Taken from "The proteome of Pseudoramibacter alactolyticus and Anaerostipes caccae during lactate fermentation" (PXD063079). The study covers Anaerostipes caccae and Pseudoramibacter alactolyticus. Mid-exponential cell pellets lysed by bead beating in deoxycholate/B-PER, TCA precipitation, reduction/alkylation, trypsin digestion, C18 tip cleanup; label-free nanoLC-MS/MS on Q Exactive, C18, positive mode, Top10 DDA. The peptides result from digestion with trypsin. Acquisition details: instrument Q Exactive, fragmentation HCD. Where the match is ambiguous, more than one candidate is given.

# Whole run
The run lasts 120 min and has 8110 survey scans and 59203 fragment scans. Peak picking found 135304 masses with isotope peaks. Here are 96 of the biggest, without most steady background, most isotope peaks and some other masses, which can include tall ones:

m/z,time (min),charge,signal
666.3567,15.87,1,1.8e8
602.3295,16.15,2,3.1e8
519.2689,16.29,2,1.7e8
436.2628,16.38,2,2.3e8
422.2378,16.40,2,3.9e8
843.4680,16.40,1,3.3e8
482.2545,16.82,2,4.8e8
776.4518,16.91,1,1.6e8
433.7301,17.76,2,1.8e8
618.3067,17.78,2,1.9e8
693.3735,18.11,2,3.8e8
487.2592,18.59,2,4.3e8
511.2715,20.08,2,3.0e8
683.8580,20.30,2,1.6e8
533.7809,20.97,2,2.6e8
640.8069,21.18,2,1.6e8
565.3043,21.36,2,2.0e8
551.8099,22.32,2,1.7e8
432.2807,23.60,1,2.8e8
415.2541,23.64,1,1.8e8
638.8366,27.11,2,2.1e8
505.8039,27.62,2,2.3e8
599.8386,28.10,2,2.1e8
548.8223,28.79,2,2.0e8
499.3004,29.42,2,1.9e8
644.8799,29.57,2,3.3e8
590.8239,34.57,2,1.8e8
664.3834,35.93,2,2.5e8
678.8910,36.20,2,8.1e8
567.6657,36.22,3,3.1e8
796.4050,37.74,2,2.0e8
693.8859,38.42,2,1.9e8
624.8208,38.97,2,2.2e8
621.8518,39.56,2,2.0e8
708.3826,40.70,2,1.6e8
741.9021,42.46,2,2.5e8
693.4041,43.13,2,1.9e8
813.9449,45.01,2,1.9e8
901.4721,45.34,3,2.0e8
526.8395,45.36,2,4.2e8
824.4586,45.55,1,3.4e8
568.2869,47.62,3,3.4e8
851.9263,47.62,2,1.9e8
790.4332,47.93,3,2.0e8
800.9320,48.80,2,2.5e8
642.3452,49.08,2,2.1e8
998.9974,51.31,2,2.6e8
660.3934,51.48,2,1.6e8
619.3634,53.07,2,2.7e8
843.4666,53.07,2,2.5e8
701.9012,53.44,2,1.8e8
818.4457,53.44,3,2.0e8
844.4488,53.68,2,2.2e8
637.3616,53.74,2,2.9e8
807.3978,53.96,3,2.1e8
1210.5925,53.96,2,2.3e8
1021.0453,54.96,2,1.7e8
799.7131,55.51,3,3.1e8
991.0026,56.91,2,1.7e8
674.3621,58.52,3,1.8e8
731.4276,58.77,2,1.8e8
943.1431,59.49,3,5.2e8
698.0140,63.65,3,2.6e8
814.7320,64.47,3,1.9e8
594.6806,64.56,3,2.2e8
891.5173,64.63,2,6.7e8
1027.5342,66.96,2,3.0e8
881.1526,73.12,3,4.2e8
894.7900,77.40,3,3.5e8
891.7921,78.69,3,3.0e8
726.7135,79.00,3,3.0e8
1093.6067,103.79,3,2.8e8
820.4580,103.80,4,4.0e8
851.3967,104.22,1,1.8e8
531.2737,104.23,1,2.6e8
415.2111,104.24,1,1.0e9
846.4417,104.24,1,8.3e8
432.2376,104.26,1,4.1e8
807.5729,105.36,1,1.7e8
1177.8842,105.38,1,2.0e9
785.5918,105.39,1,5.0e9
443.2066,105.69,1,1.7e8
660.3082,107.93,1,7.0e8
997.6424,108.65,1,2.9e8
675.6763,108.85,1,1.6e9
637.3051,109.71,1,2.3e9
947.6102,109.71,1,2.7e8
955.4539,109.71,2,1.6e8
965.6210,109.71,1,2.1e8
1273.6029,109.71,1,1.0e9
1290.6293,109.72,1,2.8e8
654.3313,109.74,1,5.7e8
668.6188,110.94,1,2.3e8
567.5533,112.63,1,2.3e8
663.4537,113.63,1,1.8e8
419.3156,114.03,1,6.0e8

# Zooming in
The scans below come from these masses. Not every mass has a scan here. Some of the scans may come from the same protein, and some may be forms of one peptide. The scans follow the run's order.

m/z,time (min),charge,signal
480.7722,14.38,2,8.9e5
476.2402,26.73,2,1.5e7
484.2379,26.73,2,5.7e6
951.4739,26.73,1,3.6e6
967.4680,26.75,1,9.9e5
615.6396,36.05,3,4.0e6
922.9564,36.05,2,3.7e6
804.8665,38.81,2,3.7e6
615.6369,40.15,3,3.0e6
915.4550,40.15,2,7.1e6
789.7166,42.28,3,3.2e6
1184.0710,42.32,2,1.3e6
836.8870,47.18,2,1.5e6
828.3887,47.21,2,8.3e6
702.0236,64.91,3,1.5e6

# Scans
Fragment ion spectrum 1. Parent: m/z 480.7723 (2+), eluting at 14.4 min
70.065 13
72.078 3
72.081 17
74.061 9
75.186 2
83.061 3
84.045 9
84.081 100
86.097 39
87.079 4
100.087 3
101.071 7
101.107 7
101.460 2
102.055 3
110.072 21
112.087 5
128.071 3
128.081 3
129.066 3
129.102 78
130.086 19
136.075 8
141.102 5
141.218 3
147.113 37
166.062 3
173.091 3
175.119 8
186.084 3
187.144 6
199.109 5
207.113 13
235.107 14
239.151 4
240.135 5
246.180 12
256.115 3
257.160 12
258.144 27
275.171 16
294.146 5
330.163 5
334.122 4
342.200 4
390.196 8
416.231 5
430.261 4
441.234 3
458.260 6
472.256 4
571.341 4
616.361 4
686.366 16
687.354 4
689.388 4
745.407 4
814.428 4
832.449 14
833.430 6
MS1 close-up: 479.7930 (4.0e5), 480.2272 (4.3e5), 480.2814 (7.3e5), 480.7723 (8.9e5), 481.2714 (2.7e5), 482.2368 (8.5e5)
Proposed peptides:
#1 KSEIIDQK (prob. 0.99)
Source protein: 4Fe-4S binding domain protein (HMP0721_1831, E6MIJ6)
Peak assignments: [(84.045, "immonium E-H2O"), (84.081, "immonium K-NH3"), (86.097, "immonium L/I"), (101.071, "immonium Q"), (101.107, "a1"), (102.055, "immonium E"), (129.102, "y1-H2O"), (130.086, "y1-NH3"), (147.113, "y1"), (199.109, "b2-NH3"), (257.160, "y2-H2O"), (258.144, "y2-NH3"), (275.171, "y2"), (330.163, "internal SEI"), (342.200, "internal IID"), (390.196, "y3"), (441.234, "b4-NH3"), (458.260, "b4"), (472.256, "prec-NH3^2"), (571.341, "b5"), (616.361, "y5"), (686.366, "b6"), (745.407, "y6"), (814.428, "b7"), (832.449, "y7")]

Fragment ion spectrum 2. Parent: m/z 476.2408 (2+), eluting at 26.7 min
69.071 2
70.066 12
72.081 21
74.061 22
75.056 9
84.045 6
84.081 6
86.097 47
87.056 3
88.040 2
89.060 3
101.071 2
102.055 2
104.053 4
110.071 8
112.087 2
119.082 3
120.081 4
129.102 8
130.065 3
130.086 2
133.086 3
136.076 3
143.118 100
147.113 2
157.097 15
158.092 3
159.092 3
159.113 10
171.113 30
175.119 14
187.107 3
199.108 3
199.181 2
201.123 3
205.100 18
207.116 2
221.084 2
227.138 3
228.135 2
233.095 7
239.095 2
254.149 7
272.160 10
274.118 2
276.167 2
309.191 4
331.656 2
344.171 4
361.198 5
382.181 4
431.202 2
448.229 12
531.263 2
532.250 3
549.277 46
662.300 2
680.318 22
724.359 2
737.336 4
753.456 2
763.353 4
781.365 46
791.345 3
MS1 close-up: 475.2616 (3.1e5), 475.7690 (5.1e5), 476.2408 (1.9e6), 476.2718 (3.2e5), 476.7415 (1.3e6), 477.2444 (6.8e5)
Proposed peptides:
#1 GITMTSWR (prob. 0.99)
Source protein: 4Fe-4S binding domain protein (HMP0721_1831, E6MIJ6)
Peak assignments: [(74.061, "immonium T"), (86.097, "immonium L/I"), (104.053, "immonium M"), (112.087, "immonium R-NH3"), (143.118, "a2"), (158.092, "y1-NH3"), (159.092, "immonium W"), (171.113, "b2"), (175.119, "y1"), (205.100, "internal TM-CO"), (233.095, "internal TM"), (254.149, "b3-H2O"), (272.160, "b3"), (274.118, "internal SW"), (331.656, "y5-H2O^2"), (344.171, "y2-NH3"), (361.198, "y2"), (382.181, "y6-H2O^2"), (431.202, "y3-NH3"), (448.229, "y3"), (531.263, "y4-H2O"), (532.250, "y4-NH3"), (549.277, "y4"), (680.318, "y5"), (763.353, "y6-H2O"), (781.365, "y6")]

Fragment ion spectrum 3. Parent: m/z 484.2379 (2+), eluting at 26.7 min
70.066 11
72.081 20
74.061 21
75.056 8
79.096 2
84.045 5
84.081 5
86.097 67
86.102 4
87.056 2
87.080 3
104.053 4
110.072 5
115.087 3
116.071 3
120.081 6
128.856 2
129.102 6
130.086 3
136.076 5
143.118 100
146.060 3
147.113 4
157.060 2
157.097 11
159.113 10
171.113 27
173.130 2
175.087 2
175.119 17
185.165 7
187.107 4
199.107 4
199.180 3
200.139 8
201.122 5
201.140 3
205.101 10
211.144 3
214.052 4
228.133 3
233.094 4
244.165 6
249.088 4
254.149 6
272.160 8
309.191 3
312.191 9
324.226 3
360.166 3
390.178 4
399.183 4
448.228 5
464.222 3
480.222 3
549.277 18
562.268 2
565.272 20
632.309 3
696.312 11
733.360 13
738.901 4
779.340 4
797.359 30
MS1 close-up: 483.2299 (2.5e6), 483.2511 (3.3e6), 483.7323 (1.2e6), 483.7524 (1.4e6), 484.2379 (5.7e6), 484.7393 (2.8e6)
Compared with scan 2, this peptide measures about 15.99 Da heavier. Shared peaks include scan 2's b2, b3, y1, y3 and y4. Shifted by that mass: that scan's y5 to 696.312, y6 to 797.359.
Proposed peptides:
#1 GITM(+15.99)TSWR (prob. 0.98)
Source protein: 4Fe-4S binding domain protein (HMP0721_1831, E6MIJ6)
Peak assignments: [(74.061, "immonium T"), (86.097, "immonium L/I"), (104.053, "immonium M"), (143.118, "a2"), (171.113, "b2"), (175.119, "y1"), (244.165, "a3"), (249.088, "internal TM(+15.99)"), (254.149, "b3-H2O"), (272.160, "b3"), (390.178, "y6-H2O^2"), (399.183, "y6^2"), (448.228, "y3"), (549.277, "y4"), (632.309, "y5-CH4SO"), (696.312, "y5"), (733.360, "y6-CH4SO"), (797.359, "y6")]

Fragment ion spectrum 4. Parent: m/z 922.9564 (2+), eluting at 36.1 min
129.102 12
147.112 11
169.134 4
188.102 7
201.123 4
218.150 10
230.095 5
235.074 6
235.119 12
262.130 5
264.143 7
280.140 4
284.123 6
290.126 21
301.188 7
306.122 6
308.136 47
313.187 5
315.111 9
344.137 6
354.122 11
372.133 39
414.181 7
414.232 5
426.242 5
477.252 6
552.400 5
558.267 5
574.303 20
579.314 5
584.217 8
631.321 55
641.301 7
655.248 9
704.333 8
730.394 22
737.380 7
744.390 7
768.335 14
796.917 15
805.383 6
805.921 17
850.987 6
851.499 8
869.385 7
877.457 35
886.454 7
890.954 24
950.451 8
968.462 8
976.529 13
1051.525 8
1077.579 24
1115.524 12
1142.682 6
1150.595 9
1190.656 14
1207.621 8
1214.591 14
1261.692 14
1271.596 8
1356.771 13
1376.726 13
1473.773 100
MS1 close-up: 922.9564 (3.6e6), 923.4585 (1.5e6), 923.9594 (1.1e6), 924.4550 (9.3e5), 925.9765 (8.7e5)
Proposed peptides:
#1 SM(+15.99)HPDALTVFVGPC(+57.02)VAK (prob. 0.99)
Source protein: 4Fe-4S binding domain protein (HMP0721_1831, E6MIJ6)
Peak assignments: [(129.102, "y1-H2O"), (147.112, "y1"), (201.123, "y2-NH3"), (218.150, "y2"), (235.074, "b2"), (235.119, "internal HP"), (284.123, "internal PDA"), (308.136, "b3-CH4SO"), (315.111, "internal GPC(+57.02)"), (344.137, "a3"), (354.122, "b3-H2O"), (372.133, "b3"), (414.181, "internal VGPC(+57.02)"), (477.252, "y4"), (558.267, "b10^2"), (574.303, "y5"), (584.217, "b5"), (631.321, "y6"), (655.248, "b6"), (704.333, "b7-CH4SO"), (730.394, "y7"), (737.380, "y14^2"), (768.335, "b7"), (796.917, "y15-H2O^2"), (805.383, "b15-H2O^2"), (805.921, "y15^2"), (869.385, "b8"), (877.457, "y8"), (890.954, "prec-CH4SO^2"), (950.451, "b9-H2O"), (968.462, "b9"), (976.529, "y9"), (1051.525, "b10-CH4SO"), (1077.579, "y10"), (1115.524, "b10"), (1150.595, "b11-CH4SO"), (1190.656, "y11"), (1214.591, "b11"), (1261.692, "y12"), (1271.596, "b12"), (1376.726, "y13"), (1473.773, "y14")]

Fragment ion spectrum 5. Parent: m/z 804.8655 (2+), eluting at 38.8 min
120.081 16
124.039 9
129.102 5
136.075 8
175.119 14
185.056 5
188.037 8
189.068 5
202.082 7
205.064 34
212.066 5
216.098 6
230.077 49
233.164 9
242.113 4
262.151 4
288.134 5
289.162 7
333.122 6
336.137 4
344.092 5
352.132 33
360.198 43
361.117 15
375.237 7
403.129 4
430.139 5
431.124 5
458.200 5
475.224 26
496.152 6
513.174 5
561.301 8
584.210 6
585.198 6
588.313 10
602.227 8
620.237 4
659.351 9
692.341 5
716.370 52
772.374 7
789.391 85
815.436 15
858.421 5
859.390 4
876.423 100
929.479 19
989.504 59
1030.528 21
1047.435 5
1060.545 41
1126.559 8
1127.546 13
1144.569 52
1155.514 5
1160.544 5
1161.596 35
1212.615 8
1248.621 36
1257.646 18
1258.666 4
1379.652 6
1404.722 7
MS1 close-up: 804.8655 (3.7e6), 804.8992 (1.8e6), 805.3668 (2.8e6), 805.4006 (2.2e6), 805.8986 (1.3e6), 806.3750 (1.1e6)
Proposed peptides:
#1 DNMSTALSPMGELSR (prob. 0.90)
Source protein: 4Fe-4S binding domain protein (HMP0721_1831, E6MIJ6)
Peak assignments: [(175.119, "y1"), (189.068, "internal MG"), (202.082, "a2"), (212.066, "b2-H2O"), (230.077, "b2"), (262.151, "y2"), (333.122, "a3"), (344.092, "b3-NH3"), (361.117, "b3"), (375.237, "y3"), (430.139, "b4-H2O"), (431.124, "b4-NH3"), (561.301, "y5"), (602.227, "b6-H2O"), (620.237, "b6"), (692.341, "y6"), (772.374, "y7-NH3"), (789.391, "y7"), (858.421, "y8-H2O"), (859.390, "y8-NH3"), (876.423, "y8"), (989.504, "y9"), (1060.545, "y10"), (1144.569, "y11-NH3"), (1161.596, "y11"), (1248.621, "y12"), (1379.652, "y13")]

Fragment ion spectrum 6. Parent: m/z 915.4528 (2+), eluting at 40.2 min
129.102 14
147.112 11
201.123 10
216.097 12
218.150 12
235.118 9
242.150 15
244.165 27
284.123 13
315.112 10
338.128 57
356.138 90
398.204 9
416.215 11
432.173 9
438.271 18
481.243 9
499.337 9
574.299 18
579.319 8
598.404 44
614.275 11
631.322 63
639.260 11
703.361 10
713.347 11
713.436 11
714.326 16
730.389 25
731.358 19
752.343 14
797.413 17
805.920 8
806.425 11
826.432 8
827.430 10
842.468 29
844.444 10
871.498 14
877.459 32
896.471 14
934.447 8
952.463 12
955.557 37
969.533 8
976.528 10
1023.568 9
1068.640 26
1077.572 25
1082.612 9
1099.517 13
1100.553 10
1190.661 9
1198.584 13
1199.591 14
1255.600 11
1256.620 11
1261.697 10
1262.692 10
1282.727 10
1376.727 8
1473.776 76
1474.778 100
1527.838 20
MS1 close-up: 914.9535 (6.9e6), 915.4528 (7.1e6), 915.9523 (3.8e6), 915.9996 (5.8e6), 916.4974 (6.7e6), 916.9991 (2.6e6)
Proposed peptides:
#1 SMHPDALTVFVGPC(+57.02)VAK at M+1 (prob. 0.90)
Source protein: 4Fe-4S binding domain protein (HMP0721_1831, E6MIJ6)
Peak assignments: [(129.102, "y1-H2O"), (147.112, "y1"), (201.123, "y2-NH3"), (218.150, "y2"), (235.118, "internal HP"), (284.123, "internal PDA"), (315.112, "internal GPC(+57.02)"), (338.128, "b3-H2O"), (356.138, "b3"), (574.299, "y5"), (631.322, "y6"), (639.260, "b6"), (730.389, "y7"), (752.343, "b7"), (797.413, "y15-NH3^2"), (805.920, "y15^2"), (806.425, "y15^2 iso1"), (877.459, "y8"), (934.447, "b9-H2O"), (952.463, "b9"), (976.528, "y9"), (1077.572, "y10"), (1099.517, "b10"), (1190.661, "y11"), (1198.584, "b11"), (1199.591, "b11 iso1"), (1255.600, "b12"), (1261.697, "y12"), (1262.692, "y12 iso1"), (1376.727, "y13"), (1473.776, "y14"), (1474.778, "y14 iso1")]

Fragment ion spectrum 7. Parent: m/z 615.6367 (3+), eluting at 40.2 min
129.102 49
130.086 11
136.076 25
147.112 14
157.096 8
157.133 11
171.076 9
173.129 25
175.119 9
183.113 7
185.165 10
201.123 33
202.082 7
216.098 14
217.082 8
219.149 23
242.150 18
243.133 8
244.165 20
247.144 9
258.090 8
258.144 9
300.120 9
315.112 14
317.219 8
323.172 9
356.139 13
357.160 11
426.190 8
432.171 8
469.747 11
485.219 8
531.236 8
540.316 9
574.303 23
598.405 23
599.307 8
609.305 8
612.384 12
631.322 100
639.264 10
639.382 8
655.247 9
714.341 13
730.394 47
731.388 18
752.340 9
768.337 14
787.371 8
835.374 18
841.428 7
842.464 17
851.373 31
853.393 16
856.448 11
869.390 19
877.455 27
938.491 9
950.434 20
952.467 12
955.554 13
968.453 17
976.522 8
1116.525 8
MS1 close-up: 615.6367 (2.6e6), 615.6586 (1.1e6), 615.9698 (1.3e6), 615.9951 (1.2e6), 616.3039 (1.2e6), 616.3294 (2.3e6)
The same neutral mass as scan 4, in a different charge state, but 4 min later. Shared peaks include scan 4's b8, b9, y1, y5, y6, y7, y8 and y9.
Proposed peptides:
#1 SM(+15.99)HPDALTVFVGPC(+57.02)VAK (prob. 0.90)
Source protein: 4Fe-4S binding domain protein (HMP0721_1831, E6MIJ6)
Peak assignments: [(129.102, "y1-H2O"), (130.086, "y1-NH3"), (147.112, "y1"), (171.076, "b2-CH4SO"), (201.123, "y2-NH3"), (315.112, "internal GPC(+57.02)"), (317.219, "y3"), (357.160, "internal PC(+57.02)V"), (426.190, "b8-H2O^2"), (574.303, "y5"), (631.322, "y6"), (655.247, "b6"), (730.394, "y7"), (768.337, "b7"), (851.373, "b8-H2O"), (869.390, "b8"), (877.455, "y8"), (950.434, "b9-H2O"), (968.453, "b9"), (976.522, "y9")]

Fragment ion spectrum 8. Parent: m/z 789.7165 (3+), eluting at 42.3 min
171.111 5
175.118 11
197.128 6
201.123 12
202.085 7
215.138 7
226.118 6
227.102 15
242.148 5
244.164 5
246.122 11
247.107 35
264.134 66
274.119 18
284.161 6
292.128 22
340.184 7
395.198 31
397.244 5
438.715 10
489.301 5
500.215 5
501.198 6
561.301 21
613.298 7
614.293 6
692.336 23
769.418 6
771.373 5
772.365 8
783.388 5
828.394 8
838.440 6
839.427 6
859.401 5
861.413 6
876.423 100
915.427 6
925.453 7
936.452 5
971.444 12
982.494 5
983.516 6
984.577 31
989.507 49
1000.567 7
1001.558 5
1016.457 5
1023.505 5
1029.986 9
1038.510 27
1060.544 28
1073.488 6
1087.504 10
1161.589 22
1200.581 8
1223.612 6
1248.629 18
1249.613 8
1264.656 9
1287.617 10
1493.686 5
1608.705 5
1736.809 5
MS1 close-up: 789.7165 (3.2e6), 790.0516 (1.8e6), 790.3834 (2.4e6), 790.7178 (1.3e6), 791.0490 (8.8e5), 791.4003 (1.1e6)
Compared with scan 5, the neutral mass is about 758.41 Da heavier. The peaks in common include that scan's y1, y5, y6, y8, y9, y10, y11 and y12.
Proposed peptides:
#1 QYPELKDNMSTALSPMGELSR (prob. 0.99)
Source protein: 4Fe-4S binding domain protein (HMP0721_1831, E6MIJ6)
Peak assignments: [(175.118, "y1"), (201.123, "internal LS"), (227.102, "internal PE"), (264.134, "a2"), (274.119, "b2-H2O"), (292.128, "b2"), (340.184, "internal PEL"), (395.198, "y7^2"), (438.715, "y8^2"), (500.215, "b4-H2O"), (501.198, "b4-NH3"), (561.301, "y5"), (613.298, "b5-H2O"), (692.336, "y6"), (771.373, "y7-H2O"), (772.365, "y7-NH3"), (859.401, "y8-NH3"), (876.423, "y8"), (925.453, "y17^2"), (971.444, "b8-NH3"), (989.507, "y9"), (1029.986, "y19-NH3^2"), (1038.510, "y19^2"), (1060.544, "y10"), (1161.589, "y11"), (1248.629, "y12"), (1493.686, "y14"), (1736.809, "y16")]

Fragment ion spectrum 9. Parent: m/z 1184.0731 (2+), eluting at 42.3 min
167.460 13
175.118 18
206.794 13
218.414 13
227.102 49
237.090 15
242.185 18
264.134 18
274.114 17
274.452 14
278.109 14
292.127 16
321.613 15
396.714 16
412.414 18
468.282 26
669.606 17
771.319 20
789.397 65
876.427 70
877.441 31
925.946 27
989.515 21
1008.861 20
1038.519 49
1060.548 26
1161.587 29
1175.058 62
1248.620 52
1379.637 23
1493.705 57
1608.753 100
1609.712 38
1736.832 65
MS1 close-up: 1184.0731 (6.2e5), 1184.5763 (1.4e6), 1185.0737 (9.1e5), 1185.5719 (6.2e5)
Same neutral mass as scan 8, at another charge and at about the same time. Recurring here: that scan's y8, y9, y10, y11, y12, y14, y16 and y19^2.
Proposed peptides:
#1 QYPELKDNMSTALSPMGELSR (prob. 0.99)
Source protein: 4Fe-4S binding domain protein (HMP0721_1831, E6MIJ6)
Peak assignments: [(175.118, "y1"), (227.102, "internal PE"), (242.185, "internal LK"), (264.134, "a2"), (274.114, "b2-H2O"), (292.127, "b2"), (468.282, "internal PELK"), (789.397, "y7"), (876.427, "y8"), (989.515, "y9"), (1038.519, "y19^2"), (1060.548, "y10"), (1161.587, "y11"), (1175.058, "prec-H2O^2"), (1248.620, "y12"), (1493.705, "y14"), (1608.753, "y15"), (1736.832, "y16")]

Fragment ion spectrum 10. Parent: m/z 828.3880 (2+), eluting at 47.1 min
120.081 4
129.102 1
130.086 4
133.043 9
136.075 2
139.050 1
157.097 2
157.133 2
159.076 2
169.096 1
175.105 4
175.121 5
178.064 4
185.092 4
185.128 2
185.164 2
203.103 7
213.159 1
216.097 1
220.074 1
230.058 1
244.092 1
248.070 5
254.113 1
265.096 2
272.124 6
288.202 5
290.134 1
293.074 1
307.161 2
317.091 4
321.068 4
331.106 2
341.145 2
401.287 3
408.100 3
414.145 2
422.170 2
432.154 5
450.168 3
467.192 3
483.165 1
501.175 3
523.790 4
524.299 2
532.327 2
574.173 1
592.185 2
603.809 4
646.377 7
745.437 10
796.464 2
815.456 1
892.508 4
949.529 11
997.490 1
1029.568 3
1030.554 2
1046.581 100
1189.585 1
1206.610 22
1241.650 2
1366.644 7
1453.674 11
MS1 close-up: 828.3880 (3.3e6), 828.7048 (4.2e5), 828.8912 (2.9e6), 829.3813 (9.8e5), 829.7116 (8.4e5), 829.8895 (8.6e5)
Proposed peptides:
#1 TTSC(+57.02)C(+57.02)PGFVNMILR (prob. 0.99)
Source protein: 4Fe-4S binding domain protein (HMP0721_1831, E6MIJ6)
Peak assignments: [(120.081, "immonium F"), (133.043, "immonium C(cam)"), (175.105, "a2"), (175.121, "y1"), (185.092, "b2-H2O"), (203.103, "b2"), (220.074, "internal SC(+57.02)-CO"), (230.058, "internal SC(+57.02)-H2O"), (248.070, "internal SC(+57.02)"), (272.124, "b3-H2O"), (288.202, "y2"), (290.134, "b3"), (293.074, "internal C(+57.02)C(+57.02)-CO"), (321.068, "internal C(+57.02)C(+57.02)"), (401.287, "y3"), (408.100, "internal SC(+57.02)C(+57.02)"), (422.170, "a4"), (432.154, "b4-H2O"), (450.168, "b4"), (523.790, "y9^2"), (532.327, "y4"), (592.185, "b5-H2O"), (603.809, "y10^2"), (745.437, "y6"), (892.508, "y7"), (949.529, "y8"), (1046.581, "y9"), (1189.585, "y10-NH3"), (1206.610, "y10"), (1366.644, "y11"), (1453.674, "y12")]

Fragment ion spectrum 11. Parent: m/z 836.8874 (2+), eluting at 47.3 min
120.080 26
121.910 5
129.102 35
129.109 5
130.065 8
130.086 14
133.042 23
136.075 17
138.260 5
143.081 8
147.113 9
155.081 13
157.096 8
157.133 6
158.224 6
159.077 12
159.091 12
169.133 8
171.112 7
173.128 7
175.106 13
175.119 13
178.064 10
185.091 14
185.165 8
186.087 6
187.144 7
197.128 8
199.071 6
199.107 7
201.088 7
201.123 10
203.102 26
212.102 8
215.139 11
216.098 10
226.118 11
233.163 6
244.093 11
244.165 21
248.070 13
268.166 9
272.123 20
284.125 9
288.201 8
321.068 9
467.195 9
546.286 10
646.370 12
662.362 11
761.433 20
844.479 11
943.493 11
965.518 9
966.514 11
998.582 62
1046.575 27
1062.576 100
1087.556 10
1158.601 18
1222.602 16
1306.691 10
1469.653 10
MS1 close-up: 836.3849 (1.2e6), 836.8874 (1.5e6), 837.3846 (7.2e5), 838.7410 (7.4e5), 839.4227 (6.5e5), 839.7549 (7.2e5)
Proposed peptides:
#1 TTSC(+57.02)C(+57.02)PGFVNM(+15.99)ILR at M+1 (prob. 0.99)
Source protein: 4Fe-4S binding domain protein (HMP0721_1831, E6MIJ6)
Peak assignments: [(120.080, "immonium F"), (133.042, "immonium C(cam)"), (175.106, "a2"), (175.119, "y1"), (185.091, "b2-H2O"), (203.102, "b2"), (272.123, "b3-H2O"), (288.201, "y2"), (662.362, "y5"), (761.433, "y6"), (965.518, "y8"), (966.514, "y8 iso1"), (1062.576, "y9"), (1158.601, "y10-CH4SO"), (1222.602, "y10"), (1469.653, "y12")]

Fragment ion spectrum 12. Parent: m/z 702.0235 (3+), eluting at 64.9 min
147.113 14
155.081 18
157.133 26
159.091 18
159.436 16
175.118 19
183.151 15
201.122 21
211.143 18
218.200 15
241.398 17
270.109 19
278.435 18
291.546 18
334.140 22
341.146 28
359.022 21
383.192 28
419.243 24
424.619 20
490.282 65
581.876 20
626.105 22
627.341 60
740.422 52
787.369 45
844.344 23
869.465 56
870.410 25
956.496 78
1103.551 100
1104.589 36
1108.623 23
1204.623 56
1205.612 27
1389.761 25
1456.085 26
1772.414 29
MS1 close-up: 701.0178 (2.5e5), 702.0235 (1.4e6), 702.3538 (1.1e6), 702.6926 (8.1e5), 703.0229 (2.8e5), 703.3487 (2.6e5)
Proposed peptides:
#1 IPGN(+0.98)ADFALTFSELHALMR (prob. 0.90)
Source protein: 4Fe-4S binding domain protein (HMP0721_1831, E6MIJ6)
Peak assignments: [(155.081, "internal PG"), (175.118, "y1"), (183.151, "a2"), (211.143, "b2"), (270.109, "internal PGN(+0.98)"), (334.140, "internal ADF"), (341.146, "internal PGN(+0.98)A"), (383.192, "b4"), (419.243, "y3"), (490.282, "y4"), (627.341, "y5"), (740.422, "y6"), (787.369, "b8"), (869.465, "y7"), (956.496, "y8"), (1103.551, "y9"), (1204.623, "y10")]

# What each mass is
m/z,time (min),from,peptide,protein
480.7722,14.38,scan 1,KSEIIDQK,4Fe-4S binding domain protein (E6MIJ6)
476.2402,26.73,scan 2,GITMTSWR,4Fe-4S binding domain protein (E6MIJ6)
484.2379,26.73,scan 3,GITM(+15.99)TSWR,4Fe-4S binding domain protein (E6MIJ6)
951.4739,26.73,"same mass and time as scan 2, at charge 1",GITMTSWR,4Fe-4S binding domain protein (E6MIJ6)
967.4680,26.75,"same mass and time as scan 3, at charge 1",GITM(+15.99)TSWR,4Fe-4S binding domain protein (E6MIJ6)
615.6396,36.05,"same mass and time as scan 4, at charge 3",SM(+15.99)HPDALTVFVGPC(+57.02)VAK,4Fe-4S binding domain protein (E6MIJ6)
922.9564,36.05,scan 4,SM(+15.99)HPDALTVFVGPC(+57.02)VAK,4Fe-4S binding domain protein (E6MIJ6)
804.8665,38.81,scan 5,DNMSTALSPMGELSR,4Fe-4S binding domain protein (E6MIJ6)
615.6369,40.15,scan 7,SM(+15.99)HPDALTVFVGPC(+57.02)VAK,4Fe-4S binding domain protein (E6MIJ6)
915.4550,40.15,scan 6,SMHPDALTVFVGPC(+57.02)VAK at M+1,4Fe-4S binding domain protein (E6MIJ6)
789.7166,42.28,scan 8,QYPELKDNMSTALSPMGELSR,4Fe-4S binding domain protein (E6MIJ6)
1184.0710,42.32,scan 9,QYPELKDNMSTALSPMGELSR,4Fe-4S binding domain protein (E6MIJ6)
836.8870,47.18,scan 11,TTSC(+57.02)C(+57.02)PGFVNM(+15.99)ILR at M+1,4Fe-4S binding domain protein (E6MIJ6)
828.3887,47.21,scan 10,TTSC(+57.02)C(+57.02)PGFVNMILR,4Fe-4S binding domain protein (E6MIJ6)
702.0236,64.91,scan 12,IPGN(+0.98)ADFALTFSELHALMR,4Fe-4S binding domain protein (E6MIJ6)

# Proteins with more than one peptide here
- Scans 1, 2, 3, 4, 5, 6, 7, 8, 9, 10, 11 and 12: 7 peptides of 4Fe-4S binding domain protein (HMP0721_1831, E6MIJ6). These scans cover residues 225-232, 272-306 and 310-353 of its 493 residues.